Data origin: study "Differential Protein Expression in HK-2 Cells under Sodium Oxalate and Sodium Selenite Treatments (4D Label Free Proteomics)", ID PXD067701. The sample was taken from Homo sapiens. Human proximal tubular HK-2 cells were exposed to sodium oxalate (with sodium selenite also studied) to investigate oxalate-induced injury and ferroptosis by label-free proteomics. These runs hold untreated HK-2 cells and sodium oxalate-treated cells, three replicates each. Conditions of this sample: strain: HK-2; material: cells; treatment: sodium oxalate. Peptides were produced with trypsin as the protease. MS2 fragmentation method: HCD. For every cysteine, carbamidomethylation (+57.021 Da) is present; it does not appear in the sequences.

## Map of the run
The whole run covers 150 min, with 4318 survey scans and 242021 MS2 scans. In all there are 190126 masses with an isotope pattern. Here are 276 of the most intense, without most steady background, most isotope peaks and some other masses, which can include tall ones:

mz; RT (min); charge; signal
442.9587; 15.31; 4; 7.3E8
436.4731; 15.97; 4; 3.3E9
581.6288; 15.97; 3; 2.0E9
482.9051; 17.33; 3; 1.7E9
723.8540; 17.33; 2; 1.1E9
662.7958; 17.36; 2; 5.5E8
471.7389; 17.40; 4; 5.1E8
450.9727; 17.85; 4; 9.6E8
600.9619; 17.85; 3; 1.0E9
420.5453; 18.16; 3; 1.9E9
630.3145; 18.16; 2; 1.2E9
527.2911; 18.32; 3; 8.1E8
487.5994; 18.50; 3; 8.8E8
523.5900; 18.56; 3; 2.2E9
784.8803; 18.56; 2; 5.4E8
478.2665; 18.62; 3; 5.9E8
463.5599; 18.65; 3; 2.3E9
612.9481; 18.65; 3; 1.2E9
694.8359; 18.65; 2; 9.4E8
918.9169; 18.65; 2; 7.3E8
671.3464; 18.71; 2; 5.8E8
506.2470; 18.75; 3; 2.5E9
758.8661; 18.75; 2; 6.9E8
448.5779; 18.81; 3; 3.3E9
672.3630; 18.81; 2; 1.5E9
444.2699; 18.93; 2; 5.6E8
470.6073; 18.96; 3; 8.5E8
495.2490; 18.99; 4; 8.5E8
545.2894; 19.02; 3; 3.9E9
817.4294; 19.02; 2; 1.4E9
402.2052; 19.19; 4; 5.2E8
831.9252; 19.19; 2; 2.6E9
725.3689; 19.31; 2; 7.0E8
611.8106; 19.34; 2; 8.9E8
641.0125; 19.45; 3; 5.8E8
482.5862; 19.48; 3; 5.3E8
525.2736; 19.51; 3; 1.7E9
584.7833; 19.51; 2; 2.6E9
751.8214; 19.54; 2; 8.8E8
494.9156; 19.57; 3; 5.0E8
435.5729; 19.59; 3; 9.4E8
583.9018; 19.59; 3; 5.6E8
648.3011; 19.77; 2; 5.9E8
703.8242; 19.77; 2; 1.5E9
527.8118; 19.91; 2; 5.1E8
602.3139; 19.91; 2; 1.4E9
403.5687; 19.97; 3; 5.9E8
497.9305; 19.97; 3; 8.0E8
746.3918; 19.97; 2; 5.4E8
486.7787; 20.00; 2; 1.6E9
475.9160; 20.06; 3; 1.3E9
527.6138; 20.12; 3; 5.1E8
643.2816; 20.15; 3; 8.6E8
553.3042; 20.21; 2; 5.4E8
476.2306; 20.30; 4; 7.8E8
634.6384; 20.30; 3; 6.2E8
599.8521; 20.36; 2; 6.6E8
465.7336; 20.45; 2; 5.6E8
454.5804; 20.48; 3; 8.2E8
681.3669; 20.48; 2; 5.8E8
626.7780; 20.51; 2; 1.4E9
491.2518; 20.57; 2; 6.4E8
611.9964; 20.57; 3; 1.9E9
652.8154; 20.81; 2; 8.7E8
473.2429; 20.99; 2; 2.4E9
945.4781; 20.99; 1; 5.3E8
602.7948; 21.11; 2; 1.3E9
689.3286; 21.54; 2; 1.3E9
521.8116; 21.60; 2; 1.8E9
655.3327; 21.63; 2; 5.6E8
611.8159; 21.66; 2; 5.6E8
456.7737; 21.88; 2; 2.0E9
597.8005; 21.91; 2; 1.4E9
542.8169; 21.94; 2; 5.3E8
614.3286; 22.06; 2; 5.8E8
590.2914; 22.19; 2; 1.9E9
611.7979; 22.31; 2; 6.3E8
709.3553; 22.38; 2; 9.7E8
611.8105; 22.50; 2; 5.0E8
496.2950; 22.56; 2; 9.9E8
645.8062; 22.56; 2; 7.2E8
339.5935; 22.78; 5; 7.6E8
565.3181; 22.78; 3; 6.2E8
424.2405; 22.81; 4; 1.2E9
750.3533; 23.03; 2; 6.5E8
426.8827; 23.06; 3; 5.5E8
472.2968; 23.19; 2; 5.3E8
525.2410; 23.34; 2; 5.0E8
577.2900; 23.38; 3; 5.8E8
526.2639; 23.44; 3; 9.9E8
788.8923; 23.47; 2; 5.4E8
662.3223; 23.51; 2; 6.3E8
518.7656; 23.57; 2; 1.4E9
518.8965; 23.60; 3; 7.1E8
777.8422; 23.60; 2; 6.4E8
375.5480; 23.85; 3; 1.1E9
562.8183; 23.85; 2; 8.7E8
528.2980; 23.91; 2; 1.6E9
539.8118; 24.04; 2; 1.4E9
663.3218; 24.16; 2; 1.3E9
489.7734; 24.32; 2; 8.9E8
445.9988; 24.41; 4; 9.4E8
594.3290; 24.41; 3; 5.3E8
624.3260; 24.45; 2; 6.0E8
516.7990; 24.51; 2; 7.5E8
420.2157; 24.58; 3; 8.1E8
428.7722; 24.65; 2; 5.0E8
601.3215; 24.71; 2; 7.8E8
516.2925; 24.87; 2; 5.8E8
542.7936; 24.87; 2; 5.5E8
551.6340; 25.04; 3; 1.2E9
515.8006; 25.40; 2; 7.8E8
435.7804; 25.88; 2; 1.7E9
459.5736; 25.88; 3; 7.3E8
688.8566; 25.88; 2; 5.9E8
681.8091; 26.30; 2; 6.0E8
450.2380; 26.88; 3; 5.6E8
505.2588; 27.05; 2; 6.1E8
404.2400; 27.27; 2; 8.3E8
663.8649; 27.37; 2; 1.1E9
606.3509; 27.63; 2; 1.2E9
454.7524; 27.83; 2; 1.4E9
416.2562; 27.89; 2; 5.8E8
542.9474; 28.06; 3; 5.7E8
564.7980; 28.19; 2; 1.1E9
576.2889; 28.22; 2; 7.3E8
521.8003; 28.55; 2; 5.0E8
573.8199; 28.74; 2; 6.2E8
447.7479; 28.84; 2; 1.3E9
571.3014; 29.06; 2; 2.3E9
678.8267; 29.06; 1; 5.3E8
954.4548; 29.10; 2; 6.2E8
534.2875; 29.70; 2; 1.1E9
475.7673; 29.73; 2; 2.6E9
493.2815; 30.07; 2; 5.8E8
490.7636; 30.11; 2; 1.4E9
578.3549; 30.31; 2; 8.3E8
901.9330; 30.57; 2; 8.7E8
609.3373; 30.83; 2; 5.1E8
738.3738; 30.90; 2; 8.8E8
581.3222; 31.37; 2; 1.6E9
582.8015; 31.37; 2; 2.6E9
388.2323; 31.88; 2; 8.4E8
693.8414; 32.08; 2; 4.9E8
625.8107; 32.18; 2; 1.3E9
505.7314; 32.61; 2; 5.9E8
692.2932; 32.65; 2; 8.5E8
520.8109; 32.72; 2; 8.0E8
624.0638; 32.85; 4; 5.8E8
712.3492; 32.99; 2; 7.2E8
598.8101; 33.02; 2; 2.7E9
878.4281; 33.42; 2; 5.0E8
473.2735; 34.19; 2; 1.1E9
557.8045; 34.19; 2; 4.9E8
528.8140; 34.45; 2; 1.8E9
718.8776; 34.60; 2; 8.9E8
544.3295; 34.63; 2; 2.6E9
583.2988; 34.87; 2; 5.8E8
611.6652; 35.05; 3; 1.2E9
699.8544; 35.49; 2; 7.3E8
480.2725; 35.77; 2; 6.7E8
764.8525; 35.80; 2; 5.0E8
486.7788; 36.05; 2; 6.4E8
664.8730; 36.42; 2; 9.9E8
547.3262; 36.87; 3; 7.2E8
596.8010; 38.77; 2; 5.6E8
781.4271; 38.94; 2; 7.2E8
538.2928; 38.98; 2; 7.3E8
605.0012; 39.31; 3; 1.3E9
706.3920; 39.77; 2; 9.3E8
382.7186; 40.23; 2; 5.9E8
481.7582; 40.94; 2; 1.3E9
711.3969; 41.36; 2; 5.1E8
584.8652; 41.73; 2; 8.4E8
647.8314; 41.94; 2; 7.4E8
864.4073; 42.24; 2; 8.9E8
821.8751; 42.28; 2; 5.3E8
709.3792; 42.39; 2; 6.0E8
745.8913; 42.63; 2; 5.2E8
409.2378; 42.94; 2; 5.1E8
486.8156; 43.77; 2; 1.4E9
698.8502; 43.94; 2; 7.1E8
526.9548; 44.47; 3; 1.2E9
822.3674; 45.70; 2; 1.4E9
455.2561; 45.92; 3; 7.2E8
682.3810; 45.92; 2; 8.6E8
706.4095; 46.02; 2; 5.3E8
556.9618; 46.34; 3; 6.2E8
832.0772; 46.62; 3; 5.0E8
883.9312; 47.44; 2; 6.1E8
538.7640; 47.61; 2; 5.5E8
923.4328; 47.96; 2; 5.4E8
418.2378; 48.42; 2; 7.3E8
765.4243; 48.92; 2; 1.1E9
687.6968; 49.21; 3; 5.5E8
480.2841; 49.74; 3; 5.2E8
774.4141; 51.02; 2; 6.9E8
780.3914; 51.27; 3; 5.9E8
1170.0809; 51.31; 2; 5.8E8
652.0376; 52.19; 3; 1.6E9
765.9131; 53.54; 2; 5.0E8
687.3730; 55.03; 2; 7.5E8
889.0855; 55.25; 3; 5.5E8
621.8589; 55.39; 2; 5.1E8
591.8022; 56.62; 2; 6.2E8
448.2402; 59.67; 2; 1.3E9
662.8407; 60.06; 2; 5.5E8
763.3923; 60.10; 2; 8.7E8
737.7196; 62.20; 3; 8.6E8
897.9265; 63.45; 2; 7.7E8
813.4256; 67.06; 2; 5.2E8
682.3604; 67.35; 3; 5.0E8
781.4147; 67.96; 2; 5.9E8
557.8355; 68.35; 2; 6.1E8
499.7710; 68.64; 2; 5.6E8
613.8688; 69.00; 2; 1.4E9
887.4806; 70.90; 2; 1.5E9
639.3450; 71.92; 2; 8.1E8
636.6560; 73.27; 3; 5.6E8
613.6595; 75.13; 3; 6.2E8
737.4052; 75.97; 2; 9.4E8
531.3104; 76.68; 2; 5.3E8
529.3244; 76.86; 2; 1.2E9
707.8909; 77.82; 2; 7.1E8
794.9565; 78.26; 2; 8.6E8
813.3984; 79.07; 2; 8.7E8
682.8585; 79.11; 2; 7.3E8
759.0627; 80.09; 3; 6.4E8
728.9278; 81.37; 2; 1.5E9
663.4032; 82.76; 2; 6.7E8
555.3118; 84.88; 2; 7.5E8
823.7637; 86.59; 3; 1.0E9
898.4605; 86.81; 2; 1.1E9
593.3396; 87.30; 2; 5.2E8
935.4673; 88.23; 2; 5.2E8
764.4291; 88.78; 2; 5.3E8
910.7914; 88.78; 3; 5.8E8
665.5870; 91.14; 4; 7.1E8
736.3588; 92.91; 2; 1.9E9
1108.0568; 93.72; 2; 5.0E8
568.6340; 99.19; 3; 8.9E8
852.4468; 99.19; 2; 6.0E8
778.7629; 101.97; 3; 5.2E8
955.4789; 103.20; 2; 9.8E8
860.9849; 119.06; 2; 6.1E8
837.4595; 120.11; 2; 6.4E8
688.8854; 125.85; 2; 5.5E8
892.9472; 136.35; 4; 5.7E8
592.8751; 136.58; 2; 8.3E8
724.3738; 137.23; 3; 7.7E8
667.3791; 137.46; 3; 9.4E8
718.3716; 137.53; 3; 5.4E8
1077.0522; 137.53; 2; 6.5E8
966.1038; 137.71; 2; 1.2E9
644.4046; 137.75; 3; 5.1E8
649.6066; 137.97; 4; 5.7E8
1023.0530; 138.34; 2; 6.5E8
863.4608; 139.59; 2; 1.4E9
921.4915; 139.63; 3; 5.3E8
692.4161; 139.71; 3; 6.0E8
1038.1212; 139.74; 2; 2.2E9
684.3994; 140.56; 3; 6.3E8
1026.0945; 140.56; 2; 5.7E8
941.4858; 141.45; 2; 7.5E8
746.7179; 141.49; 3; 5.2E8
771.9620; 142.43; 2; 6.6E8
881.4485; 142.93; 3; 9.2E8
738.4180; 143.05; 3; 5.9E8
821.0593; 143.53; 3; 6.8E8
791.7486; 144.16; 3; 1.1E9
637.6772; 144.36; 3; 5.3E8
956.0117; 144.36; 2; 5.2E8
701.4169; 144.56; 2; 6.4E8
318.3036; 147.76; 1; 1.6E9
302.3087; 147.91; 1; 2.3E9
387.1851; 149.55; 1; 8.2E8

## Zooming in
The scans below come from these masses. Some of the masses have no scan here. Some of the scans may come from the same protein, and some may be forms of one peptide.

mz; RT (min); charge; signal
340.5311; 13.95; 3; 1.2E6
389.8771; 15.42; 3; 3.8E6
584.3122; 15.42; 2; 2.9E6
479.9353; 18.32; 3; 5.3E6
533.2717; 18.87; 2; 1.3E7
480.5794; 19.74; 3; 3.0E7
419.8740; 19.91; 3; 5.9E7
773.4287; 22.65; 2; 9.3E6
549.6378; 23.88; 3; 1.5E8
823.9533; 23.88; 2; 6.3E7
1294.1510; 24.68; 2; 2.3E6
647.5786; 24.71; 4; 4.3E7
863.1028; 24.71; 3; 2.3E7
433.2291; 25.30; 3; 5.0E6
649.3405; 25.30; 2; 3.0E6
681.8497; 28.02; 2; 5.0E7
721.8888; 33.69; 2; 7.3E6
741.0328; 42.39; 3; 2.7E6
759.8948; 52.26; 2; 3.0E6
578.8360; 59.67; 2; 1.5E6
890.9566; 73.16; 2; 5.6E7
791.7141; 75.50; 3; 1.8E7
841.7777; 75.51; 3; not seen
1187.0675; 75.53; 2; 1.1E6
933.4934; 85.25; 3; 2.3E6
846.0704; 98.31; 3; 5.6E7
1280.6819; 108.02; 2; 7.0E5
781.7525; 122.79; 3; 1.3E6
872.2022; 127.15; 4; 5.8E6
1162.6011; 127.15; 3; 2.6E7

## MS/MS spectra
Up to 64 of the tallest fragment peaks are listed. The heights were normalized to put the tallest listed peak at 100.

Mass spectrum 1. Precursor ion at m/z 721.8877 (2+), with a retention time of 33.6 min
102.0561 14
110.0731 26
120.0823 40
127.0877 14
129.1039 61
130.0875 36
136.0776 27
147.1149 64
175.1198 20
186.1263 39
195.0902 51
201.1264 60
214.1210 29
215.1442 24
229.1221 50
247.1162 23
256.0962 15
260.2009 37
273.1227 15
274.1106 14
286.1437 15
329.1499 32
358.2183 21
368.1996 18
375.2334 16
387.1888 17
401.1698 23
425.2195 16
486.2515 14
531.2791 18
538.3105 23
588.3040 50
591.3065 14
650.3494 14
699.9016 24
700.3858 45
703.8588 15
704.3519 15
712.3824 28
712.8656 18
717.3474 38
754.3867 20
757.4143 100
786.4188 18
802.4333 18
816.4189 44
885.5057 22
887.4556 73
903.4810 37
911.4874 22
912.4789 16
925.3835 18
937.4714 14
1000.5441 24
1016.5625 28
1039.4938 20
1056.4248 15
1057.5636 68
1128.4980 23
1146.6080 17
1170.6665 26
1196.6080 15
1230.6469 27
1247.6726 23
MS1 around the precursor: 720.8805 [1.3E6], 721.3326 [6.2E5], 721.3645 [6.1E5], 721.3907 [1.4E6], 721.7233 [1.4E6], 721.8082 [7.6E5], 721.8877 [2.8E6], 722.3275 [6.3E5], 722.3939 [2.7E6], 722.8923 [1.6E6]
Proposed peptides: {"GTGGLGLAVEGPSEAK": 0.99}
Fragment matches:
147.1149 → y1
531.2791 → y5
588.3040 → y6
717.3474 → y7
816.4189 → y8
887.4556 → y9
1000.5441 → y10
1057.5636 → y11
273.1227 → b4
912.4789 → b11
129.1039 → y1-H2O
130.0875 → y1-NH3
201.1264 → y2-NH3
368.1996 → b5-H2O
425.2195 → b6-H2O
538.3105 → b7-H2O
286.1437 → internal VEG
102.0561 → E immonium

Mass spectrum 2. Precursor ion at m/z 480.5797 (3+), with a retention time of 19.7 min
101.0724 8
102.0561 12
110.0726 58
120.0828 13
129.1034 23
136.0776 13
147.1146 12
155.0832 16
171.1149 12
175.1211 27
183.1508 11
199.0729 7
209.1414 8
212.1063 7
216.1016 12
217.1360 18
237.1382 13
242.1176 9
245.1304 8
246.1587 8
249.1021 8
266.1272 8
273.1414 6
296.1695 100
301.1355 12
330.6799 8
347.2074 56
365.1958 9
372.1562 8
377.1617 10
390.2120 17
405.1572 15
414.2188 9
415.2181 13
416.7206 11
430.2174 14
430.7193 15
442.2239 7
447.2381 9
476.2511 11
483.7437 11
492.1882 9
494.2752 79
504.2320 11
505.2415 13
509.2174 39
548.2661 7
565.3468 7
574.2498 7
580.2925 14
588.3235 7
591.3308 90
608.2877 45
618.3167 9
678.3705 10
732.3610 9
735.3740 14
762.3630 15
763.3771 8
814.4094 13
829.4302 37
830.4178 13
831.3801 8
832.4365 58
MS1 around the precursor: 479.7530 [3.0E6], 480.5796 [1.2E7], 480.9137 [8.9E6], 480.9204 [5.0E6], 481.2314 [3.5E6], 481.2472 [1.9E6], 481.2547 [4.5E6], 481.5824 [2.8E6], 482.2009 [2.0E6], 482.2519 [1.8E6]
Proposed peptides: {"NEQHVPGSPFTAR": 0.99}
Fragment matches:
175.1211 → y1
246.1587 → y2
347.2074 → y3
494.2752 → y4
591.3308 → y5
296.1695 → y5 2+
678.3705 → y6
735.3740 → y7
832.4365 → y8
416.7206 → y8 2+
372.1562 → b3
509.2174 → b4
608.2877 → b5
762.3630 → b7
330.6799 → y6-H2O 2+
492.1882 → b4-NH3
831.3801 → b8-H2O
216.1016 → a2
580.2925 → a5
155.0832 → internal PG
209.1414 → internal HV-CO
217.1360 → internal PF-CO
237.1382 → internal HV
242.1176 → internal PGS
245.1304 → internal PF
266.1272 → internal QH
365.1958 → internal QHV
101.0724 → Q immonium
102.0561 → E immonium
110.0726 → H immonium
120.0828 → F immonium

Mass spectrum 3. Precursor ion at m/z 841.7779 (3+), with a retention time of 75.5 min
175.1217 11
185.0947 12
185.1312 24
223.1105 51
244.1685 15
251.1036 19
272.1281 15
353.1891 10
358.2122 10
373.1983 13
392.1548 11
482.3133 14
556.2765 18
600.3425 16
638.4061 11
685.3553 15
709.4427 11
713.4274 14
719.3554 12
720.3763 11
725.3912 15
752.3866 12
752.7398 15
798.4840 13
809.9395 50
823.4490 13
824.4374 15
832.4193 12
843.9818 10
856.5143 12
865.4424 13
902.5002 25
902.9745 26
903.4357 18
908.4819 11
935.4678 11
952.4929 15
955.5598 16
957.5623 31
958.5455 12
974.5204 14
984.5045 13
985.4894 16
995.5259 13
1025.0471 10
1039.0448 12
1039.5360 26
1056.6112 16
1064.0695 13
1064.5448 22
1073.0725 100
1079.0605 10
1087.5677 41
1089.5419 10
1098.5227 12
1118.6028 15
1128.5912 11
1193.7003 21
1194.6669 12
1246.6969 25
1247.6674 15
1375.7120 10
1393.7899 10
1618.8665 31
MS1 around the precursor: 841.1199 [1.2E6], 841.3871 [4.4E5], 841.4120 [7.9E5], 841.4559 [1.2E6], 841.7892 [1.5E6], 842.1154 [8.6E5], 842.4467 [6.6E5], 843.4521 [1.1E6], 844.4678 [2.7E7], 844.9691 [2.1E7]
Proposed peptides: {"SYQPTMEGVHTVHVTFAGVPIPR": 0.99}
Fragment matches:
175.1217 → y1
482.3133 → y4
638.4061 → y6
709.4427 → y7
856.5143 → y8
957.5623 → y9
1056.6112 → y10
1193.7003 → y11
1393.7899 → y13
843.9818 → y16 2+
908.4819 → y17 2+
1073.0725 → y20 2+
251.1036 → b2
1064.0695 → y20-H2O 2+
1064.5448 → y20-NH3 2+
1128.5912 → y21-NH3 2+
223.1105 → a2

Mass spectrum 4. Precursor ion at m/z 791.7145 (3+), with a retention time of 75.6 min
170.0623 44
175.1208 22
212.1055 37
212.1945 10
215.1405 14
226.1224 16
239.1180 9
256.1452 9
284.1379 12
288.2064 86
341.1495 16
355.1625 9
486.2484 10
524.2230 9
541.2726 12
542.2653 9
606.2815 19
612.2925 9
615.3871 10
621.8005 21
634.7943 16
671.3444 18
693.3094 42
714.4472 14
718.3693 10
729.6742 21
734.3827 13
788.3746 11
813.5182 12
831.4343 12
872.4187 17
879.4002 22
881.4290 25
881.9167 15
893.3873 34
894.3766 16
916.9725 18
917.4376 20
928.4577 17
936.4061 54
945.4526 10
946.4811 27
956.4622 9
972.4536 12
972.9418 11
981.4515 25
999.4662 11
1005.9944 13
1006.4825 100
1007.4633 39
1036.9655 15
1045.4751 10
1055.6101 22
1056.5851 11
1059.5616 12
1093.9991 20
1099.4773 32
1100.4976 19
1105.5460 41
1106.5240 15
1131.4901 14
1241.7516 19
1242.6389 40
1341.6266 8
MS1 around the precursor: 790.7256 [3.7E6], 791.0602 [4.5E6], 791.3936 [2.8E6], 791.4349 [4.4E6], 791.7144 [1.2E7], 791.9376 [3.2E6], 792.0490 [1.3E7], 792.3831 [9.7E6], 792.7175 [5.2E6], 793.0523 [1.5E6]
Proposed peptides: {"WPQEAGEYAVHVLCNSEDIR": 0.99}
Fragment matches:
175.1208 → y1
288.2064 → y2
893.3873 → y7
1006.4825 → y8
1105.5460 → y9
621.8005 → y10 2+
671.3444 → y11 2+
788.3746 → y13 2+
881.4290 → y15 2+
981.4515 → y17 2+
1045.4751 → y18 2+
1093.9991 → y19 2+
284.1379 → b2
612.2925 → b5
1131.4901 → b10
634.7943 → b11 2+
872.4187 → y15-H2O 2+
972.4536 → y17-H2O 2+
972.9418 → y17-NH3 2+
1036.9655 → y18-NH3 2+
524.2230 → b4-NH3
256.1452 → a2
355.1625 → internal PQE

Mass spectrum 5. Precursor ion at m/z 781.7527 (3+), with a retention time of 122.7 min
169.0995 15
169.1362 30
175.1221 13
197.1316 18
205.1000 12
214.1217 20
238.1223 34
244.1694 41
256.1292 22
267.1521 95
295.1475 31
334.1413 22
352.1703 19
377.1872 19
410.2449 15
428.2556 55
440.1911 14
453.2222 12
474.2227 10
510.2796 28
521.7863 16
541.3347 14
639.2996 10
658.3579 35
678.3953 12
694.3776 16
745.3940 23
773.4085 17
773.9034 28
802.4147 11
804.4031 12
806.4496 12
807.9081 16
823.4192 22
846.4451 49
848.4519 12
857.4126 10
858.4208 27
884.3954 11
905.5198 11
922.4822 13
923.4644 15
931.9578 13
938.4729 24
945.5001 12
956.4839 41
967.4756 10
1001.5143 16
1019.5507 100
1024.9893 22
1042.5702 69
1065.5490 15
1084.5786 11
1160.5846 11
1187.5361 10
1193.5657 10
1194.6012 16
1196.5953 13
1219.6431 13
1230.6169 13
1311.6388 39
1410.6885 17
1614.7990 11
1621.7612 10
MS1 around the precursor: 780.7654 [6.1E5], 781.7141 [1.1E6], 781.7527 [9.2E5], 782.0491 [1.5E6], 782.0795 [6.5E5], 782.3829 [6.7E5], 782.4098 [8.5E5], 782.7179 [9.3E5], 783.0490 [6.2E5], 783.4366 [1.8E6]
Proposed peptides: {"ASGPGLN(deam)TTGVPASLPVEFTIDAK": 0.80}
Fragment matches:
694.3776 → y6
823.4192 → y7
922.4822 → y8
1019.5507 → y9
510.2796 → y9 2+
1219.6431 → y11
857.4126 → b10
956.4839 → b11
428.2556 → y4-H2O
1001.5143 → y9-H2O
1084.5786 → y22-NH3 2+
295.1475 → b4-H2O
352.1703 → b5-H2O
938.4729 → b11-H2O
1193.5657 → b14-H2O
238.1223 → internal PAS-H2O
256.1292 → internal PAS

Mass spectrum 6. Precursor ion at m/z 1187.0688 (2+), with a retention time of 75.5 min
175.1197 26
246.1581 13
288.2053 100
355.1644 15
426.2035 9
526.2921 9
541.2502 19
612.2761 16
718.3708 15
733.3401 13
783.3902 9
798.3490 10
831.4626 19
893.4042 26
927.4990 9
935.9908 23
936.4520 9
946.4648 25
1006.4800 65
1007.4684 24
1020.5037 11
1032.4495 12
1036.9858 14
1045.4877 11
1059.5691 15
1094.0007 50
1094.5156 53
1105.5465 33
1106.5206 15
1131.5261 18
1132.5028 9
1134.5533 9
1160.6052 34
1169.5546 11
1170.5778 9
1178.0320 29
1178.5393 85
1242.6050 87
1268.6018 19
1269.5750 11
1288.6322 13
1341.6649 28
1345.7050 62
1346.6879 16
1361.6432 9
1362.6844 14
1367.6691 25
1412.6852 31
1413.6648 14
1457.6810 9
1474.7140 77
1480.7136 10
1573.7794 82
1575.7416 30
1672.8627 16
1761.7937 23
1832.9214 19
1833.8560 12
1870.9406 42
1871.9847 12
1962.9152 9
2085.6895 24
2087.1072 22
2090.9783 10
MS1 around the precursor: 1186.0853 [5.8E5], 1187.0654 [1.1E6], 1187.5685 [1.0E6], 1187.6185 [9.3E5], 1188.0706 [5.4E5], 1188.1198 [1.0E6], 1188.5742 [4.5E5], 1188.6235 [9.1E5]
Same neutral mass as scan 4, in a different charge state and at about the same time. Shared peaks include scan 4's y1, y2, y8, y9, y18 2+ and y19 2+.
Proposed peptides: {"WPQEAGEYAVHVLCNSEDIR": 0.99}
Fragment matches:
175.1197 → y1
288.2053 → y2
733.3401 → y6
1006.4800 → y8
1105.5465 → y9
1242.6050 → y10
1341.6649 → y11
1412.6852 → y12
1575.7416 → y13
1761.7937 → y15
1045.4877 → y18 2+
1094.0007 → y19 2+
541.2502 → b4
612.2761 → b5
798.3490 → b7
1032.4495 → b9
1131.5261 → b10
1480.7136 → b13
1036.9858 → y18-NH3 2+
1178.0320 → precursor-H2O 2+
1178.5393 → precursor-NH3 2+
355.1644 → internal PQE
426.2035 → internal PQEA

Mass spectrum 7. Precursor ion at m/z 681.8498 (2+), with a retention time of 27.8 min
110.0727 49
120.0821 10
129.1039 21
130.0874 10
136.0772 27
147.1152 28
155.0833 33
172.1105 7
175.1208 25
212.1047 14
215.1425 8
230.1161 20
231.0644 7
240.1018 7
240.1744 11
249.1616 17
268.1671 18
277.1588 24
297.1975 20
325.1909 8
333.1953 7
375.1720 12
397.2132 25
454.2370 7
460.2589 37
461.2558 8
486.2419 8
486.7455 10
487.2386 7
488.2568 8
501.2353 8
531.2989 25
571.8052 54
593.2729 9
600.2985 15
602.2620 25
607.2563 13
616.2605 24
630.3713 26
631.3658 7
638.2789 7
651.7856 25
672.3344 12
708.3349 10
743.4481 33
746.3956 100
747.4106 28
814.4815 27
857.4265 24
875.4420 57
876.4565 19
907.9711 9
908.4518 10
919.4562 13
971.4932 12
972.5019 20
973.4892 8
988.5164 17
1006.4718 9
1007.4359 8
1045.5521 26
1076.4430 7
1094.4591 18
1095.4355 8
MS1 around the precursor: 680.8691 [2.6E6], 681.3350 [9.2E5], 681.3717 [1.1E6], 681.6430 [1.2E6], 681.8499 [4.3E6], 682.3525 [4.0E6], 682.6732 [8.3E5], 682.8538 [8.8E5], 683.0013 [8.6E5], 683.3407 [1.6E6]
Proposed peptides: {"YGPGIEPTGNMVK": 0.99}
Fragment matches:
147.1152 → y1
746.3956 → y7
875.4420 → y8
988.5164 → y9
1045.5521 → y10
571.8052 → y11 2+
375.1720 → b4
488.2568 → b5
129.1039 → y1-H2O
130.0874 → y1-NH3
857.4265 → y8-H2O
971.4932 → y9-NH3
460.2589 → a5
212.1047 → internal GPG
268.1671 → internal PGI
325.1909 → internal GPGI
397.2132 → internal PGIE
136.0772 → Y immonium

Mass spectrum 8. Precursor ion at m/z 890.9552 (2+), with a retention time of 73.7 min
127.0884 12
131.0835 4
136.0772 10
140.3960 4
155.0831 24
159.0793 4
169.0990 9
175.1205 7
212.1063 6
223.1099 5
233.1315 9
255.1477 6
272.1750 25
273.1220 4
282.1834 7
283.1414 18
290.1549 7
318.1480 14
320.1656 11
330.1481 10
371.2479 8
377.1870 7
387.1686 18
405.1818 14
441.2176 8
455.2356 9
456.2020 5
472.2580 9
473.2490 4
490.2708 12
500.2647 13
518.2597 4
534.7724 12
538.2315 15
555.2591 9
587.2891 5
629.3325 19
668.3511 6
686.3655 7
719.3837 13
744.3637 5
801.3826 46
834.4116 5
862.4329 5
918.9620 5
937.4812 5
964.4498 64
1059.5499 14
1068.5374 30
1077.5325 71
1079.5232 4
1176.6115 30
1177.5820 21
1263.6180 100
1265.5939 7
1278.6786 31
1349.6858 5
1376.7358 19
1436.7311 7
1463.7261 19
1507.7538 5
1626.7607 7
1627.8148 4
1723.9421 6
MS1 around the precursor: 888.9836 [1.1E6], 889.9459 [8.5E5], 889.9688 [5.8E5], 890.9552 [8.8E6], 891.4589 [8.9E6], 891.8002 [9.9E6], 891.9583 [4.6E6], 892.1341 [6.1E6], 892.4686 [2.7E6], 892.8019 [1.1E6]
Proposed peptides: {"GPYSISVLYGDEEVPR": 0.99}
Fragment matches:
175.1205 → y1
272.1750 → y2
371.2479 → y3
629.3325 → y5
744.3637 → y6
801.3826 → y7
964.4498 → y8
1077.5325 → y9
1176.6115 → y10
862.4329 → y15 2+
155.0831 → b2
318.1480 → b3
405.1818 → b4
255.1477 → y2-NH3
387.1686 → b4-H2O
587.2891 → b6-H2O
686.3655 → b7-H2O
127.0884 → a2
290.1549 → a3
377.1870 → a4
136.0772 → Y immonium

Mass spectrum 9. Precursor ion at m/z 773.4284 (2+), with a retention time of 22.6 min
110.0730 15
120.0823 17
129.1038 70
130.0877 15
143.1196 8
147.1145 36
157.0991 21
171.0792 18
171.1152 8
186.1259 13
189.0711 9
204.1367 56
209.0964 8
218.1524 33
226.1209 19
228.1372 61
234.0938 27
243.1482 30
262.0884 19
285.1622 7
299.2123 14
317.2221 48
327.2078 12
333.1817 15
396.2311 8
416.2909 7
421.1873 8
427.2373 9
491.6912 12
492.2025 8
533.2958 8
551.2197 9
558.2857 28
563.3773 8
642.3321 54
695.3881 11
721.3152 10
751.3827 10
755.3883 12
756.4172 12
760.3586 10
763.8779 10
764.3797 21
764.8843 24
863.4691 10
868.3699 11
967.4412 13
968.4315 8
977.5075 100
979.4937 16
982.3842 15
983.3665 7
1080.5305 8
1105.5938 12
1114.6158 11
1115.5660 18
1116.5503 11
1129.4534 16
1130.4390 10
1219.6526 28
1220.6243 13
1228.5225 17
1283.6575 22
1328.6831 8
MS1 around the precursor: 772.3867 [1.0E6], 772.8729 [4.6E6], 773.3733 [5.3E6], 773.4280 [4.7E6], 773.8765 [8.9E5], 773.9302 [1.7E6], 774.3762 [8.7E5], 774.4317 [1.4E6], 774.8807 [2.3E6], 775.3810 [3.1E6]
Proposed peptides: {"GVAVNKPAEFTVDAK": 0.99}
Fragment matches:
147.1145 → y1
218.1524 → y2
333.1817 → y3
533.2958 → y5
977.5075 → y9
1105.5938 → y10
1219.6526 → y11
695.3881 → y13 2+
157.0991 → b2
228.1372 → b3
327.2078 → b4
1114.6158 → b11
1328.6831 → b13
130.0877 → y1-NH3
129.1038 → a2
299.2123 → a4
120.0823 → F immonium

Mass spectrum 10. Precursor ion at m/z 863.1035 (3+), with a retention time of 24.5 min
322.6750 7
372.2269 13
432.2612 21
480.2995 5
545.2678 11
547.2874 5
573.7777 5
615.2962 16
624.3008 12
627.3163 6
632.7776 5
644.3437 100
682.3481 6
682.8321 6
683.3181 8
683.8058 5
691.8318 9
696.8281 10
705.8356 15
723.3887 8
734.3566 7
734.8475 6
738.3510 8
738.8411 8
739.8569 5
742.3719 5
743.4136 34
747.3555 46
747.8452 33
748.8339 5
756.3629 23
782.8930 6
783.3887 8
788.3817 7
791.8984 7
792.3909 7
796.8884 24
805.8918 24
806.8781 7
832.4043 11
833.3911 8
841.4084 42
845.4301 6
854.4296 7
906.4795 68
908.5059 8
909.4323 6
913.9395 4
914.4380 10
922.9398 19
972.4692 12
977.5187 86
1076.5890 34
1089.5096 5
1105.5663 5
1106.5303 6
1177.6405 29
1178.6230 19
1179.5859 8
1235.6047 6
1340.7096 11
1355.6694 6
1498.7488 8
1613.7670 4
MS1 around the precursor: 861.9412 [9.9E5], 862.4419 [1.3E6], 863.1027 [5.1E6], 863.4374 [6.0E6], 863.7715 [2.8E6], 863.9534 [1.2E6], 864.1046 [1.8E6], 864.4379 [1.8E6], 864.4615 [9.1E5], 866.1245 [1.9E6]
Proposed peptides: {"KTHIQDNHDGTYTVAYVPDVTGR": 0.99}
Fragment matches:
432.2612 → y4
547.2874 → y5
644.3437 → y6
322.6750 → y6 2+
743.4136 → y7
906.4795 → y8
977.5187 → y9
1076.5890 → y10
1177.6405 → y11
1340.7096 → y12
1498.7488 → y14
1179.5859 → y21 2+
480.2995 → b4
723.3887 → b6
1089.5096 → b9
545.2678 → b9 2+
573.7777 → b10 2+
624.3008 → b11 2+
705.8356 → b12 2+
756.3629 → b13 2+
805.8918 → b14 2+
841.4084 → b15 2+
922.9398 → b16 2+
972.4692 → b17 2+
627.3163 → y6-NH3
615.2962 → b11-H2O 2+
696.8281 → b12-H2O 2+
747.3555 → b13-H2O 2+
747.8452 → b13-NH3 2+
796.8884 → b14-H2O 2+
832.4043 → b15-H2O 2+
913.9395 → b16-H2O 2+
914.4380 → b16-NH3 2+

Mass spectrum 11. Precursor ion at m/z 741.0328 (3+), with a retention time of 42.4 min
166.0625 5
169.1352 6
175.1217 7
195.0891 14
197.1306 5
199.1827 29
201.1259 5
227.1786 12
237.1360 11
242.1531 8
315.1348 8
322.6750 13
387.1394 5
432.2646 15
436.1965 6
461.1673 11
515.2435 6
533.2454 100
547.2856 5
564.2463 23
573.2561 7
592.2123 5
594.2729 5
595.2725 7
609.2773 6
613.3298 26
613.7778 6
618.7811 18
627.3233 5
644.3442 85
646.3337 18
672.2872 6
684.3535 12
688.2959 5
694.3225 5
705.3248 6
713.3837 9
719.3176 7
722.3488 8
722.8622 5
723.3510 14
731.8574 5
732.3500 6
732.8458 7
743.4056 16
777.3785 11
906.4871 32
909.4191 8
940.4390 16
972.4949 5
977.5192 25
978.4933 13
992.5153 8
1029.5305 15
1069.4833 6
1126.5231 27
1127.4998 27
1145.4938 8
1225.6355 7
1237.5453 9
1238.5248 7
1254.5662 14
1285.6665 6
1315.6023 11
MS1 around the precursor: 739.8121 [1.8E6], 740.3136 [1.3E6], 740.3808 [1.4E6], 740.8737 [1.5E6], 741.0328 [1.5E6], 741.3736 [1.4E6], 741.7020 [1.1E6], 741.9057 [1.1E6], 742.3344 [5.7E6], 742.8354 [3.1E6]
Against scan 10, the neutral mass is about 366.21 Da lighter. The peaks in common include that scan's y4, y5, y6, y6 2+, y7, y8 and y9. Moved by the same mass, divided by the ion's charge: that scan's b13 2+ to 573.2561 (b10 2+ here).
Proposed peptides: {"IQDNHDGTYTVAYVPDVTGR": 0.90}
Fragment matches:
175.1217 → y1
432.2646 → y4
547.2856 → y5
644.3442 → y6
322.6750 → y6 2+
743.4056 → y7
906.4871 → y8
977.5192 → y9
242.1531 → b2
1145.4938 → b10
573.2561 → b10 2+
1315.6023 → b12
627.3233 → y6-NH3
1127.4998 → b10-H2O
564.2463 → b10-H2O 2+
613.7778 → b11-H2O 2+

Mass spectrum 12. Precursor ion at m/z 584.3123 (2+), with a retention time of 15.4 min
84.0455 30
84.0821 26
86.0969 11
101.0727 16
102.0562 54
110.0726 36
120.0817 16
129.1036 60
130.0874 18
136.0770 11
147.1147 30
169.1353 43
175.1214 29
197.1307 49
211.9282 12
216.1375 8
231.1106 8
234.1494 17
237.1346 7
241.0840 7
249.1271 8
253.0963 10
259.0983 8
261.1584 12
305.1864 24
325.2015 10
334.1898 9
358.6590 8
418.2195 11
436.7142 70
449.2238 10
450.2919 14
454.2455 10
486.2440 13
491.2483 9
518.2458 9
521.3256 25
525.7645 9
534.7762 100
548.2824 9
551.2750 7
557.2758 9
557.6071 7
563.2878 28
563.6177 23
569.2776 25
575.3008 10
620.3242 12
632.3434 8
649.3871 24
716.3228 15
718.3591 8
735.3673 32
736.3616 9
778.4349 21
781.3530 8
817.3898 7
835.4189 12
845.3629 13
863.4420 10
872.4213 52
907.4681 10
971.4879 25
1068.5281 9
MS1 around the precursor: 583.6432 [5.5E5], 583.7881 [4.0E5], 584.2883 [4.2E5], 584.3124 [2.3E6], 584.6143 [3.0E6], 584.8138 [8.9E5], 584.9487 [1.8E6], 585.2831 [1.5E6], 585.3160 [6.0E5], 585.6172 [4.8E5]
Proposed peptides: {"VPVHDVTDASK": 0.99}
Fragment matches:
147.1147 → y1
234.1494 → y2
305.1864 → y3
620.3242 → y6
735.3673 → y7
872.4213 → y8
436.7142 → y8 2+
971.4879 → y9
486.2440 → y9 2+
1068.5281 → y10
534.7762 → y10 2+
197.1307 → b2
548.2824 → b5
863.4420 → b8
129.1036 → y1-H2O
130.0874 → y1-NH3
216.1375 → y2-H2O
525.7645 → y10-H2O 2+
169.1353 → a2
575.3008 → precursor-H2O 2+
253.0963 → internal HD
334.1898 → internal PVH
84.0821 → K-NH3 immonium
110.0726 → H immonium
Looks chimeric with: RPAEDM(ox)EEEQAFKR, charge 3, m/z 584.62; its peaks: y1 175.1214, b3 325.2015, b4 454.2455, y4 521.3256, b5 569.2776, y5 649.3871, y6 778.4349, y7 907.4681

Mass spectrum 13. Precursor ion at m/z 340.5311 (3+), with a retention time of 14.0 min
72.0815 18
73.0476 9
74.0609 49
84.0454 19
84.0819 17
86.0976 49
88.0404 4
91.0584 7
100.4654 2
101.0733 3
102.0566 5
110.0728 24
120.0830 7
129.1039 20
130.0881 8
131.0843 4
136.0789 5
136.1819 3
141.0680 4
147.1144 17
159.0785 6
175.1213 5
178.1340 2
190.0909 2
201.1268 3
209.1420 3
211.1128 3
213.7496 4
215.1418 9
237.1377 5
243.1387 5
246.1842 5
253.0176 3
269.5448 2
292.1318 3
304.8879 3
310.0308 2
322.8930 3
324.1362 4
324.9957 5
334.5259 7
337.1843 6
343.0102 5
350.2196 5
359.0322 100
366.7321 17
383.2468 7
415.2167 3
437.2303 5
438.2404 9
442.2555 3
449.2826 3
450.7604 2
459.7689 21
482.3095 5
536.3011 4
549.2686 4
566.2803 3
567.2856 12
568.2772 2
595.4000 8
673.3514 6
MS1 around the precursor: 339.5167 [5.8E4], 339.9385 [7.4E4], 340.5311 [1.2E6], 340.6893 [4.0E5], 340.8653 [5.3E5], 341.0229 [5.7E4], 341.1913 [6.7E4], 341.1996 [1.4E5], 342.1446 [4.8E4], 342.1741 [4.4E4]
Proposed peptides: {"TGEHLVHVK": 0.99}
Fragment matches:
147.1144 → y1
74.0609 → y1 2+
246.1842 → y2
383.2468 → y3
482.3095 → y4
595.4000 → y5
366.7321 → y6 2+
459.7689 → y8 2+
159.0785 → b2
437.2303 → b8 2+
129.1039 → y1-H2O
130.0881 → y1-NH3
450.7604 → y8-H2O 2+
141.0680 → b2-H2O
131.0843 → a2
334.5259 → precursor-H2O 3+
209.1420 → internal VH-CO
237.1377 → internal VH
324.1362 → internal GEH
72.0815 → V immonium
84.0454 → E-H2O immonium
84.0819 → K-NH3 immonium
86.0976 → L/I immonium
102.0566 → E immonium
110.0728 → H immonium

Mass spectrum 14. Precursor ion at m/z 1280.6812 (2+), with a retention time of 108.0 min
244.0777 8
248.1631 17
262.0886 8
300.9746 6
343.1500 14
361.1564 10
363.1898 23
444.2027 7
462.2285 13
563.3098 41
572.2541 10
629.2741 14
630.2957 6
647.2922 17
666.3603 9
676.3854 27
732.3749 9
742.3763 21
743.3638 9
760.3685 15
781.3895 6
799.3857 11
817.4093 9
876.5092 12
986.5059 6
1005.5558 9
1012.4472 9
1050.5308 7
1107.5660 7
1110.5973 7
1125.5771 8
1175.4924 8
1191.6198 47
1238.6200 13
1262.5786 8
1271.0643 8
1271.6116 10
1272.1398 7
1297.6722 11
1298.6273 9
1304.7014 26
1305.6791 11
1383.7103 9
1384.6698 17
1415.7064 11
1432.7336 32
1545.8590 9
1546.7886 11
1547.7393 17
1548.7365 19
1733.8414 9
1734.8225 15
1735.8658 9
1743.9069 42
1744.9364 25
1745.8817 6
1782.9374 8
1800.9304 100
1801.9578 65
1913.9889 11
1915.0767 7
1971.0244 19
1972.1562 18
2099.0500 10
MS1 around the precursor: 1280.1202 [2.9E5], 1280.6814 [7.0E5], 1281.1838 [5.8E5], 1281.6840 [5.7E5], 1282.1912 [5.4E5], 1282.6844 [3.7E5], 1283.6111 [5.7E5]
Proposed peptides: {"CTVTGAGIGPTIQIGEETVITVDTK": 0.99}
Fragment matches:
248.1631 → y2
363.1898 → y3
563.3098 → y5
676.3854 → y6
876.5092 → y8
1005.5558 → y9
1191.6198 → y11
1304.7014 → y12
1432.7336 → y13
1545.8590 → y14
1743.9069 → y16
1800.9304 → y17
262.0886 → b2
361.1564 → b3
647.2922 → b7
760.3685 → b8
2099.0500 → b21
1415.7064 → y13-NH3
1782.9374 → y17-H2O
244.0777 → b2-H2O
343.1500 → b3-H2O
444.2027 → b4-H2O
572.2541 → b6-H2O
629.2741 → b7-H2O
799.3857 → b9-H2O
1238.6200 → b13-H2O
732.3749 → a8
1272.1398 → precursor-NH3 2+

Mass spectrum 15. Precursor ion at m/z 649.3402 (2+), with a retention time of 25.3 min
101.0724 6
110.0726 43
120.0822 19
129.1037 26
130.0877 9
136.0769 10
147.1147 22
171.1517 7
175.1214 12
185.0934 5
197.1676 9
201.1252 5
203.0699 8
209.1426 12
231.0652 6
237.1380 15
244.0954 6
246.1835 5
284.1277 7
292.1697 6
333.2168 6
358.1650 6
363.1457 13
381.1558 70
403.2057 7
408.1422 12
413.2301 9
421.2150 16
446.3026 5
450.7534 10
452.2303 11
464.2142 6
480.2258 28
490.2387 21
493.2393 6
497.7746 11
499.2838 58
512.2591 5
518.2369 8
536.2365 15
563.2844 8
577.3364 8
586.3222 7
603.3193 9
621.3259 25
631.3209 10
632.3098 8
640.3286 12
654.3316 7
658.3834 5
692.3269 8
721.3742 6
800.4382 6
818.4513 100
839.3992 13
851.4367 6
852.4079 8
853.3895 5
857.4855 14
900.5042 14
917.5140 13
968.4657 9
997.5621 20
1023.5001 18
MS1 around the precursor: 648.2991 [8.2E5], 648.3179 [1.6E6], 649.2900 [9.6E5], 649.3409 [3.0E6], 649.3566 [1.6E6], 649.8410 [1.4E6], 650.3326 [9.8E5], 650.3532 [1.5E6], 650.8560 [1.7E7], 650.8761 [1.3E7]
Proposed peptides: {"DQHVPGSPFSVK": 0.99}
Fragment matches:
147.1147 → y1
246.1835 → y2
333.2168 → y3
577.3364 → y5
818.4513 → y8
917.5140 → y9
244.0954 → b2
381.1558 → b3
480.2258 → b4
129.1037 → y1-H2O
130.0877 → y1-NH3
800.4382 → y8-H2O
450.7534 → y9-NH3 2+
363.1457 → b3-H2O
518.2369 → b10-NH3 2+
452.2303 → a4
640.3286 → precursor-H2O 2+
185.0934 → internal SP
209.1426 → internal HV-CO
237.1380 → internal HV
101.0724 → Q immonium
110.0726 → H immonium
120.0822 → F immonium

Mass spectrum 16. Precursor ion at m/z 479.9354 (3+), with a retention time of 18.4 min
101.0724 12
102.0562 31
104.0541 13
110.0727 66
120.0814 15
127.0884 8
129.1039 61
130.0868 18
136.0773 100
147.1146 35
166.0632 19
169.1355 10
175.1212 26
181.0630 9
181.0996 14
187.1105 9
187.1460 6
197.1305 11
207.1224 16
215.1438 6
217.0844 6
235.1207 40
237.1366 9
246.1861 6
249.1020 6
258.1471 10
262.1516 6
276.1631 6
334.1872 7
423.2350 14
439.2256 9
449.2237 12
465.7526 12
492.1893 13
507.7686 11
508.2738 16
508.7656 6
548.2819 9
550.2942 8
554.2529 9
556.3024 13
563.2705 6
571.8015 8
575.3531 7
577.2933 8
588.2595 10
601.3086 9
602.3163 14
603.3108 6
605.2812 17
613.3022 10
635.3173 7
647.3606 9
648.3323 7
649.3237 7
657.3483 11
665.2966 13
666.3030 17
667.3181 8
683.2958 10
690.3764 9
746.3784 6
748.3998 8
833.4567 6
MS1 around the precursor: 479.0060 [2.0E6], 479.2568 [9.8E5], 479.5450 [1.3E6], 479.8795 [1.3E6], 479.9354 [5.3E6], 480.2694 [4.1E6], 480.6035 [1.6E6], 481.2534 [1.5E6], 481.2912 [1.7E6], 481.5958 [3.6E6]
Against scan 12, the neutral mass is about 270.17 Da heavier. Recurring here: scan 12's b2, b5 and y1. Moved by the same mass, divided by the ion's charge: that scan's y3 to 575.3531 (y5 here), y8 2+ to 571.8015 (y10 2+ here).
Proposed peptides: {"VPVHDVTDASK(carb)VK": 0.90}
Fragment matches:
147.1146 → y1
246.1861 → y2
575.3531 → y5
690.3764 → y6
571.8015 → y10 2+
197.1305 → b2
548.2819 → b5
647.3606 → b6
748.3998 → b7
129.1039 → y1-H2O
130.0868 → y1-NH3
563.2705 → y10-NH3 2+
169.1355 → a2
110.0727 → H immonium

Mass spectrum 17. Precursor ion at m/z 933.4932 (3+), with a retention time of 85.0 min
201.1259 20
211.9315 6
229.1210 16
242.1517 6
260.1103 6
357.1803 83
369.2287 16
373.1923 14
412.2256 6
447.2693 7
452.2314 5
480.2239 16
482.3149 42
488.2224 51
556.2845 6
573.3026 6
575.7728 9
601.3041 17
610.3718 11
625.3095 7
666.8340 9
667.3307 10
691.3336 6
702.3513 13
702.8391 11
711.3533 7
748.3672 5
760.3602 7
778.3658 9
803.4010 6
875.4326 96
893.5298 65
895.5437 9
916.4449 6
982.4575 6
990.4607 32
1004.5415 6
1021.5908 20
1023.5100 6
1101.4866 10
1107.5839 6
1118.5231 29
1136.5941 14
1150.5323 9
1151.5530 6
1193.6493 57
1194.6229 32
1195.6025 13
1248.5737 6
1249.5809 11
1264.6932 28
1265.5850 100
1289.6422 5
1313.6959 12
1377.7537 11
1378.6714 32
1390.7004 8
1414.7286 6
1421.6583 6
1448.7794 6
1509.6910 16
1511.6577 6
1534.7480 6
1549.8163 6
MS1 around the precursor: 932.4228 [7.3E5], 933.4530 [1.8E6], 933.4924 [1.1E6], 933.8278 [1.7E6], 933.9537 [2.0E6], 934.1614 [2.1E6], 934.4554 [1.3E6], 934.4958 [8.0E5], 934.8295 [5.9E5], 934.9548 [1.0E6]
Proposed peptides: {"GGEHVPNSPFQVTALAGDQPSVQPPLR": 0.90}
Fragment matches:
482.3149 → y4
610.3718 → y5
893.5298 → y8
447.2693 → y8 2+
1021.5908 → y9
1136.5941 → y10
1193.6493 → y11
1264.6932 → y12
1377.7537 → y13
1448.7794 → y14
1549.8163 → y15
480.2239 → b5
691.3336 → b7
778.3658 → b8
1150.5323 → b11
575.7728 → b11 2+
1249.5809 → b12
625.3095 → b12 2+
1421.6583 → b14
711.3533 → b14 2+
1534.7480 → b15
803.4010 → b16 2+
1004.5415 → y9-NH3
666.8340 → b13-H2O 2+
702.3513 → b14-H2O 2+
702.8391 → b14-NH3 2+
452.2314 → a5
242.1517 → internal LAG
357.1803 → internal LAGD
373.1923 → internal PFQ
412.2256 → internal QPSV
667.3307 → b13-H2O 2+ M+1

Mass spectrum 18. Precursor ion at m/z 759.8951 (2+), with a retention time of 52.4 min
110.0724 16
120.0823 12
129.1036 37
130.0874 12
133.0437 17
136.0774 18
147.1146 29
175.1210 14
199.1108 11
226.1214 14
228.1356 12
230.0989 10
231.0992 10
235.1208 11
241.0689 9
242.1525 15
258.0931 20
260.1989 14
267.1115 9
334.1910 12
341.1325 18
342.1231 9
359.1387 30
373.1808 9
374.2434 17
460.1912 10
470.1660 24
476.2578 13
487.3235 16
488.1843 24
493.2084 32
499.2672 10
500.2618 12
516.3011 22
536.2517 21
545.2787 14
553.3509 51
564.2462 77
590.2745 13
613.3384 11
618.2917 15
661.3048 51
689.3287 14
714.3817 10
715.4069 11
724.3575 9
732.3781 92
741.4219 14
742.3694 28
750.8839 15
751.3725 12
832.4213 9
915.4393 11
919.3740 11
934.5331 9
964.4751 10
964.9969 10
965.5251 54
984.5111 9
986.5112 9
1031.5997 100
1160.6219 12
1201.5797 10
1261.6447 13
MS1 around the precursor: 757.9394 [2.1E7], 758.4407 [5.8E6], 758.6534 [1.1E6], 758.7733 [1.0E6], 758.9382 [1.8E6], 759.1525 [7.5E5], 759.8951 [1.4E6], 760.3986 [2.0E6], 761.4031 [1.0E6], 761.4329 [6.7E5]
Proposed peptides: {"CPTEPGNYIINIK": 0.99}
Fragment matches:
147.1146 → y1
260.1989 → y2
374.2434 → y3
487.3235 → y4
934.5331 → y8
1031.5997 → y9
516.3011 → y9 2+
1160.6219 → y10
258.0931 → b2
359.1387 → b3
488.1843 → b4
919.3740 → b8
129.1036 → y1-H2O
130.0874 → y1-NH3
341.1325 → b3-H2O
470.1660 → b4-H2O
133.0437 → a1
230.0989 → a2
460.1912 → a4
750.8839 → precursor-H2O 2+
751.3725 → precursor-NH3 2+
545.2787 → internal PGNYI
136.0774 → Y immonium

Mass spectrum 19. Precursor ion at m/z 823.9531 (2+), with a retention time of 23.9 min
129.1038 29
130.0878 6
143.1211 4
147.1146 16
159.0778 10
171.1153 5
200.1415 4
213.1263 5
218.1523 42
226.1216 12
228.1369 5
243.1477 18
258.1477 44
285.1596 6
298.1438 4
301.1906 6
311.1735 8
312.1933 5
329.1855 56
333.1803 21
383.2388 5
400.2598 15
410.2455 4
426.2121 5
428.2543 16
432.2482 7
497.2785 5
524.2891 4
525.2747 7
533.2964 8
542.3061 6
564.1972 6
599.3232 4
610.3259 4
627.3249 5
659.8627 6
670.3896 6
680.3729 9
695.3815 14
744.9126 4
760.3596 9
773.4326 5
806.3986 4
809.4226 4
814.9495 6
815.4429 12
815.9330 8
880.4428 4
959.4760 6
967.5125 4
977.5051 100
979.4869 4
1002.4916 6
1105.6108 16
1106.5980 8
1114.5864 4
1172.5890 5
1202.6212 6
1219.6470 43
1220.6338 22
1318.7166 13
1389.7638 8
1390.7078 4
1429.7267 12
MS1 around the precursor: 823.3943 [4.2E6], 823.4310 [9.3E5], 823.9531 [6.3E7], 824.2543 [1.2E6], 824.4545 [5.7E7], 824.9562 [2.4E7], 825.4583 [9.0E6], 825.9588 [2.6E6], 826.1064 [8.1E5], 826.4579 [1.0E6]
Against scan 9, this peptide measures about 101.05 Da heavier. Shared peaks include scan 9's y1, y2, y3, y5, y9, y10, y11 and y13 2+. Moved by the same mass: scan 9's b2 to 258.1477 (b3 here), b3 to 329.1855 (b4 here), b4 to 428.2543 (b5 here), b13 to 1429.7267 (b14 here).
Proposed peptides: {"TGVAVNKPAEFTVDAK": 0.99}
Fragment matches:
147.1146 → y1
218.1523 → y2
333.1803 → y3
432.2482 → y4
533.2964 → y5
680.3729 → y6
809.4226 → y7
880.4428 → y8
977.5051 → y9
1105.6108 → y10
1219.6470 → y11
610.3259 → y11 2+
1318.7166 → y12
659.8627 → y12 2+
1389.7638 → y13
695.3815 → y13 2+
744.9126 → y14 2+
773.4326 → y15 2+
159.0778 → b2
258.1477 → b3
329.1855 → b4
428.2543 → b5
542.3061 → b6
670.3896 → b7
1114.5864 → b11
1429.7267 → b14
129.1038 → y1-H2O
130.0878 → y1-NH3
200.1415 → y2-H2O
1202.6212 → y11-NH3
311.1735 → b4-H2O
410.2455 → b5-H2O
524.2891 → b6-H2O
525.2747 → b6-NH3
599.3232 → b12-H2O 2+
301.1906 → a4
400.2598 → a5
814.9495 → precursor-H2O 2+
815.4429 → precursor-NH3 2+
143.1211 → internal VA-CO
171.1153 → internal VA
228.1369 → internal GVA
243.1477 → internal NK
285.1596 → internal AVN
298.1438 → internal PAE

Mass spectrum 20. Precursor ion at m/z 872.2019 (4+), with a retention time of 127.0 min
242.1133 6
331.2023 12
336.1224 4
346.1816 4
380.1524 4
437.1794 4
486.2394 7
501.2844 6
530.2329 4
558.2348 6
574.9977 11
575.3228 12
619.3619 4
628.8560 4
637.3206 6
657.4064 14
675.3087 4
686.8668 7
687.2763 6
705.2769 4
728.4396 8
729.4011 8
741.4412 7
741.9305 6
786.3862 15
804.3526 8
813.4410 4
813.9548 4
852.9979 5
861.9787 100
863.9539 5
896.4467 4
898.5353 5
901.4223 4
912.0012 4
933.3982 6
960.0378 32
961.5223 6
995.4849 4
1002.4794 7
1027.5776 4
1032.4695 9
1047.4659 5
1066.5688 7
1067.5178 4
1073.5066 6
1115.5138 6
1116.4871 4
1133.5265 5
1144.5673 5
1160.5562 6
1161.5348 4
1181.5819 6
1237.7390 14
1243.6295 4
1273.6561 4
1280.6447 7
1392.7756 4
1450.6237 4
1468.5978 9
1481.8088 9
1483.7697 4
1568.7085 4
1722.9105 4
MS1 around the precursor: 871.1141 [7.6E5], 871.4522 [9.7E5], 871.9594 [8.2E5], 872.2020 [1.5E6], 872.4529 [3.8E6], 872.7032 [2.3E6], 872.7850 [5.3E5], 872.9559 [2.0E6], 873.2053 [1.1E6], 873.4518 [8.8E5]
Proposed peptides: {"EEGPYEVEVTYDGVPVPGSPFPLEAVAPTKPSK": 0.90}
Fragment matches:
331.2023 → y3
728.4396 → y7
898.5353 → y9
1027.5776 → y10
1237.7390 → y12
619.3619 → y12 2+
1481.8088 → y14
813.4410 → y16 2+
1722.9105 → y17
861.9787 → y17 2+
960.0378 → y19 2+
705.2769 → b6
804.3526 → b7
933.3982 → b8
1032.4695 → b9
1468.5978 → b13
1450.6237 → b13-H2O
242.1133 → internal PGS
336.1224 → internal YDG
486.2394 → internal PGSPF

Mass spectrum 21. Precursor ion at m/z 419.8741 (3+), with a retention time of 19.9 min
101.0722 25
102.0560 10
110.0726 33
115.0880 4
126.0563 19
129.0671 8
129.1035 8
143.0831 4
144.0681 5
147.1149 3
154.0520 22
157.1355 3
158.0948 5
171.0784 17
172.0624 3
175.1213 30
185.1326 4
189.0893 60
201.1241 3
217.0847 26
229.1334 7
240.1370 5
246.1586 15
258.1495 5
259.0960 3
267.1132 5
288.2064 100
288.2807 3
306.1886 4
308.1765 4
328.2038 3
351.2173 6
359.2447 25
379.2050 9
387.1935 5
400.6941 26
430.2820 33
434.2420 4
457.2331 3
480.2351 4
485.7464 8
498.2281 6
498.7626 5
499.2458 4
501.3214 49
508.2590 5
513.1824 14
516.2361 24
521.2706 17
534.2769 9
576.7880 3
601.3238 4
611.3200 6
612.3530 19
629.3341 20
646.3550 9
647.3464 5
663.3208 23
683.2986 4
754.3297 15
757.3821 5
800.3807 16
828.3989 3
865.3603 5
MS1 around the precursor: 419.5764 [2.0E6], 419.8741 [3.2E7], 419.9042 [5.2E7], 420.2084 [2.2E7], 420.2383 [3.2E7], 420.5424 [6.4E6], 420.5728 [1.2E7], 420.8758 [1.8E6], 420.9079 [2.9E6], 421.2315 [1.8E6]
Proposed peptides: {"SEAGLHEMDIR": 0.99}
Fragment matches:
175.1213 → y1
288.2064 → y2
534.2769 → y4
663.3208 → y5
800.3807 → y6
400.6941 → y6 2+
457.2331 → y7 2+
485.7464 → y8 2+
521.2706 → y9 2+
217.0847 → b2
158.0948 → y1-NH3
576.7880 → y10-H2O 2+
189.0893 → a2
101.0722 → internal AG-CO
129.0671 → internal AG
267.1132 → internal HE
308.1765 → internal GLH
513.1824 → internal HEMD
102.0560 → E immonium
110.0726 → H immonium

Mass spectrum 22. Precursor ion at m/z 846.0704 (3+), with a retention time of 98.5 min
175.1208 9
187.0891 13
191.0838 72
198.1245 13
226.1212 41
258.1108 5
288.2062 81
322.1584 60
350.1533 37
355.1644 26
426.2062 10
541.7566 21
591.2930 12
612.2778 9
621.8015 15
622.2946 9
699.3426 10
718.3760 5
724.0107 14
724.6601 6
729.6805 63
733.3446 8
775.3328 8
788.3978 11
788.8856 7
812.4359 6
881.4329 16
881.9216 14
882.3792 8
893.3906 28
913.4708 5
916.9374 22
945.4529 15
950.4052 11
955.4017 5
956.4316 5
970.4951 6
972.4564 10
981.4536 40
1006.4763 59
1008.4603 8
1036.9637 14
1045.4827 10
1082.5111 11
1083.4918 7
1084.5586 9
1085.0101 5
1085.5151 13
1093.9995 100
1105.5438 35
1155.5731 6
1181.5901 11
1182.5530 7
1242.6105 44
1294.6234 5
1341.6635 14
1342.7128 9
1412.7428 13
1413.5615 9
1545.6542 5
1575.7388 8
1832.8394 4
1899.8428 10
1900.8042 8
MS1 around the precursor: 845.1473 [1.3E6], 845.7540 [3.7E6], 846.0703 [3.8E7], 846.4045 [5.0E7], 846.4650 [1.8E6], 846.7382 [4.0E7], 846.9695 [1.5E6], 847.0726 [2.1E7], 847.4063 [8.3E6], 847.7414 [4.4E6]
Against scan 6, the neutral mass is about 163.07 Da heavier. Shared peaks include that scan's y6, y8, y9, y10, y11, y13, y18 2+ and y19 2+. Shifted by that mass: that scan's b5 to 775.3328 (b6 here).
Proposed peptides: {"YWPQEAGEYAVHVLCNSEDIR": 0.99}
Fragment matches:
175.1208 → y1
288.2062 → y2
733.3446 → y6
893.3906 → y7
1006.4763 → y8
1105.5438 → y9
1242.6105 → y10
621.8015 → y10 2+
1341.6635 → y11
1575.7388 → y13
788.3978 → y13 2+
1832.8394 → y16
916.9374 → y16 2+
981.4536 → y17 2+
1045.4827 → y18 2+
1093.9995 → y19 2+
729.6805 → y19 3+
350.1533 → b2
775.3328 → b6
972.4564 → y17-H2O 2+
1036.9637 → y18-NH3 2+
1085.0101 → y19-H2O 2+
1085.5151 → y19-NH3 2+
1899.8428 → b16-H2O
1900.8042 → b16-NH3
322.1584 → a2
198.1245 → internal PQ-CO
226.1212 → internal PQ
258.1108 → internal QE
355.1644 → internal PQE

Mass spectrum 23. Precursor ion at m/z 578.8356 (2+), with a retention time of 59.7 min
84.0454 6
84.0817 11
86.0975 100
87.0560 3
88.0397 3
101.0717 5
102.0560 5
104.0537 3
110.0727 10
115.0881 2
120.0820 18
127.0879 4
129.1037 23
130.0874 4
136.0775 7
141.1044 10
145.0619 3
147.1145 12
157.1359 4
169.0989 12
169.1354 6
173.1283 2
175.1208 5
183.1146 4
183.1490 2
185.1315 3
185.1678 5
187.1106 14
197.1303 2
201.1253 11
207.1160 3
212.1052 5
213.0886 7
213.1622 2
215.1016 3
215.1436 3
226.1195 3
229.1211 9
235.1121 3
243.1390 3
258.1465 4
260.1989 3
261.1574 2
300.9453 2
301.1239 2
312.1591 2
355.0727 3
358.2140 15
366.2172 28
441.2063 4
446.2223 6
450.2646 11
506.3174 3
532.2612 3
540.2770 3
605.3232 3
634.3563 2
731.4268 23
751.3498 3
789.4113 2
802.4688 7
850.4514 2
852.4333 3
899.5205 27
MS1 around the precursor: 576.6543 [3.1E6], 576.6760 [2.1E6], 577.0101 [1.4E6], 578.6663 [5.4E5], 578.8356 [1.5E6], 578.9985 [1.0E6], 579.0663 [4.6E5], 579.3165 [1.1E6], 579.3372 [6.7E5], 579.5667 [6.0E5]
Proposed peptides: {"SGLPAPQFAIR": 0.99}
Fragment matches:
175.1208 → y1
506.3174 → y4
731.4268 → y6
366.2172 → y6 2+
802.4688 → y7
899.5205 → y8
450.2646 → y8 2+
145.0619 → b2
258.1465 → b3
852.4333 → b9-NH3
141.1044 → internal PA-CO
157.1359 → internal AI-CO
169.0989 → internal PA
185.1315 → internal AI
226.1195 → internal PQ
84.0454 → Q-NH3 immonium
86.0975 → L/I immonium
101.0717 → Q immonium
120.0820 → F immonium

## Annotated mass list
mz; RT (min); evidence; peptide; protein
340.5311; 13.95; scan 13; TGEHLVHVK; FLNA
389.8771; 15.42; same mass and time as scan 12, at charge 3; VPVHDVTDASK; FLNA
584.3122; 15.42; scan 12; VPVHDVTDASK; FLNA
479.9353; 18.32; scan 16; VPVHDVTDASK(carb)VK; FLNA
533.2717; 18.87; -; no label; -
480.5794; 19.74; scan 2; NEQHVPGSPFTAR; FLNA
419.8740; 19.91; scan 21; SEAGLHEMDIR; FLNA
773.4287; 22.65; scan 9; GVAVNKPAEFTVDAK; FLNA
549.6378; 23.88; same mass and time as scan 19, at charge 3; TGVAVNKPAEFTVDAK; FLNA
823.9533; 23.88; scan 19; TGVAVNKPAEFTVDAK; FLNA
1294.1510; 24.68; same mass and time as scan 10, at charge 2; KTHIQDNHDGTYTVAYVPDVTGR; FLNA
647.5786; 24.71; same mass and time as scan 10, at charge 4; KTHIQDNHDGTYTVAYVPDVTGR; FLNA
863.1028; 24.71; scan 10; KTHIQDNHDGTYTVAYVPDVTGR; FLNA
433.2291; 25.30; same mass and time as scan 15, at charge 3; DQHVPGSPFSVK; FLNA
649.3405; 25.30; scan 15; DQHVPGSPFSVK; FLNA
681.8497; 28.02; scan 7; YGPGIEPTGNMVK; FLNA
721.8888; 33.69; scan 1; GTGGLGLAVEGPSEAK; FLNA
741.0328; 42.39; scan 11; IQDNHDGTYTVAYVPDVTGR; FLNA
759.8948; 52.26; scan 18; CPTEPGNYIINIK; FLNA
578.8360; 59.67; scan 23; SGLPAPQFAIR; WDR11
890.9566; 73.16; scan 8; GPYSISVLYGDEEVPR; FLNA
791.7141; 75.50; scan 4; WPQEAGEYAVHVLCNSEDIR; FLNA
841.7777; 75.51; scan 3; SYQPTMEGVHTVHVTFAGVPIPR; FLNA
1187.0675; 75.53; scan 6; WPQEAGEYAVHVLCNSEDIR; FLNA
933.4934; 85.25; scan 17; GGEHVPNSPFQVTALAGDQPSVQPPLR; FLNA
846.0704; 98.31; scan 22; YWPQEAGEYAVHVLCNSEDIR; FLNA
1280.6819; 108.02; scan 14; CTVTGAGIGPTIQIGEETVITVDTK; a variant or close relative of FLNA
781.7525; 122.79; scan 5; ASGPGLN(deam)TTGVPASLPVEFTIDAK (uncertain); FLNA, if the peptide is right
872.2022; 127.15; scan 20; EEGPYEVEVTYDGVPVPGSPFPLEAVAPTKPSK; FLNA
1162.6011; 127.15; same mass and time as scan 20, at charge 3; EEGPYEVEVTYDGVPVPGSPFPLEAVAPTKPSK; FLNA

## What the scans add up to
- Scans 1, 2, 3, 4, 6, 7, 8, 9, 10, 11, 12, 13, 14, 15, 16, 17, 18, 19, 20, 21 and 22: 20 peptides of Filamin-A (FLNA, P21333) or of its close relatives. Scan 5 may belong here too.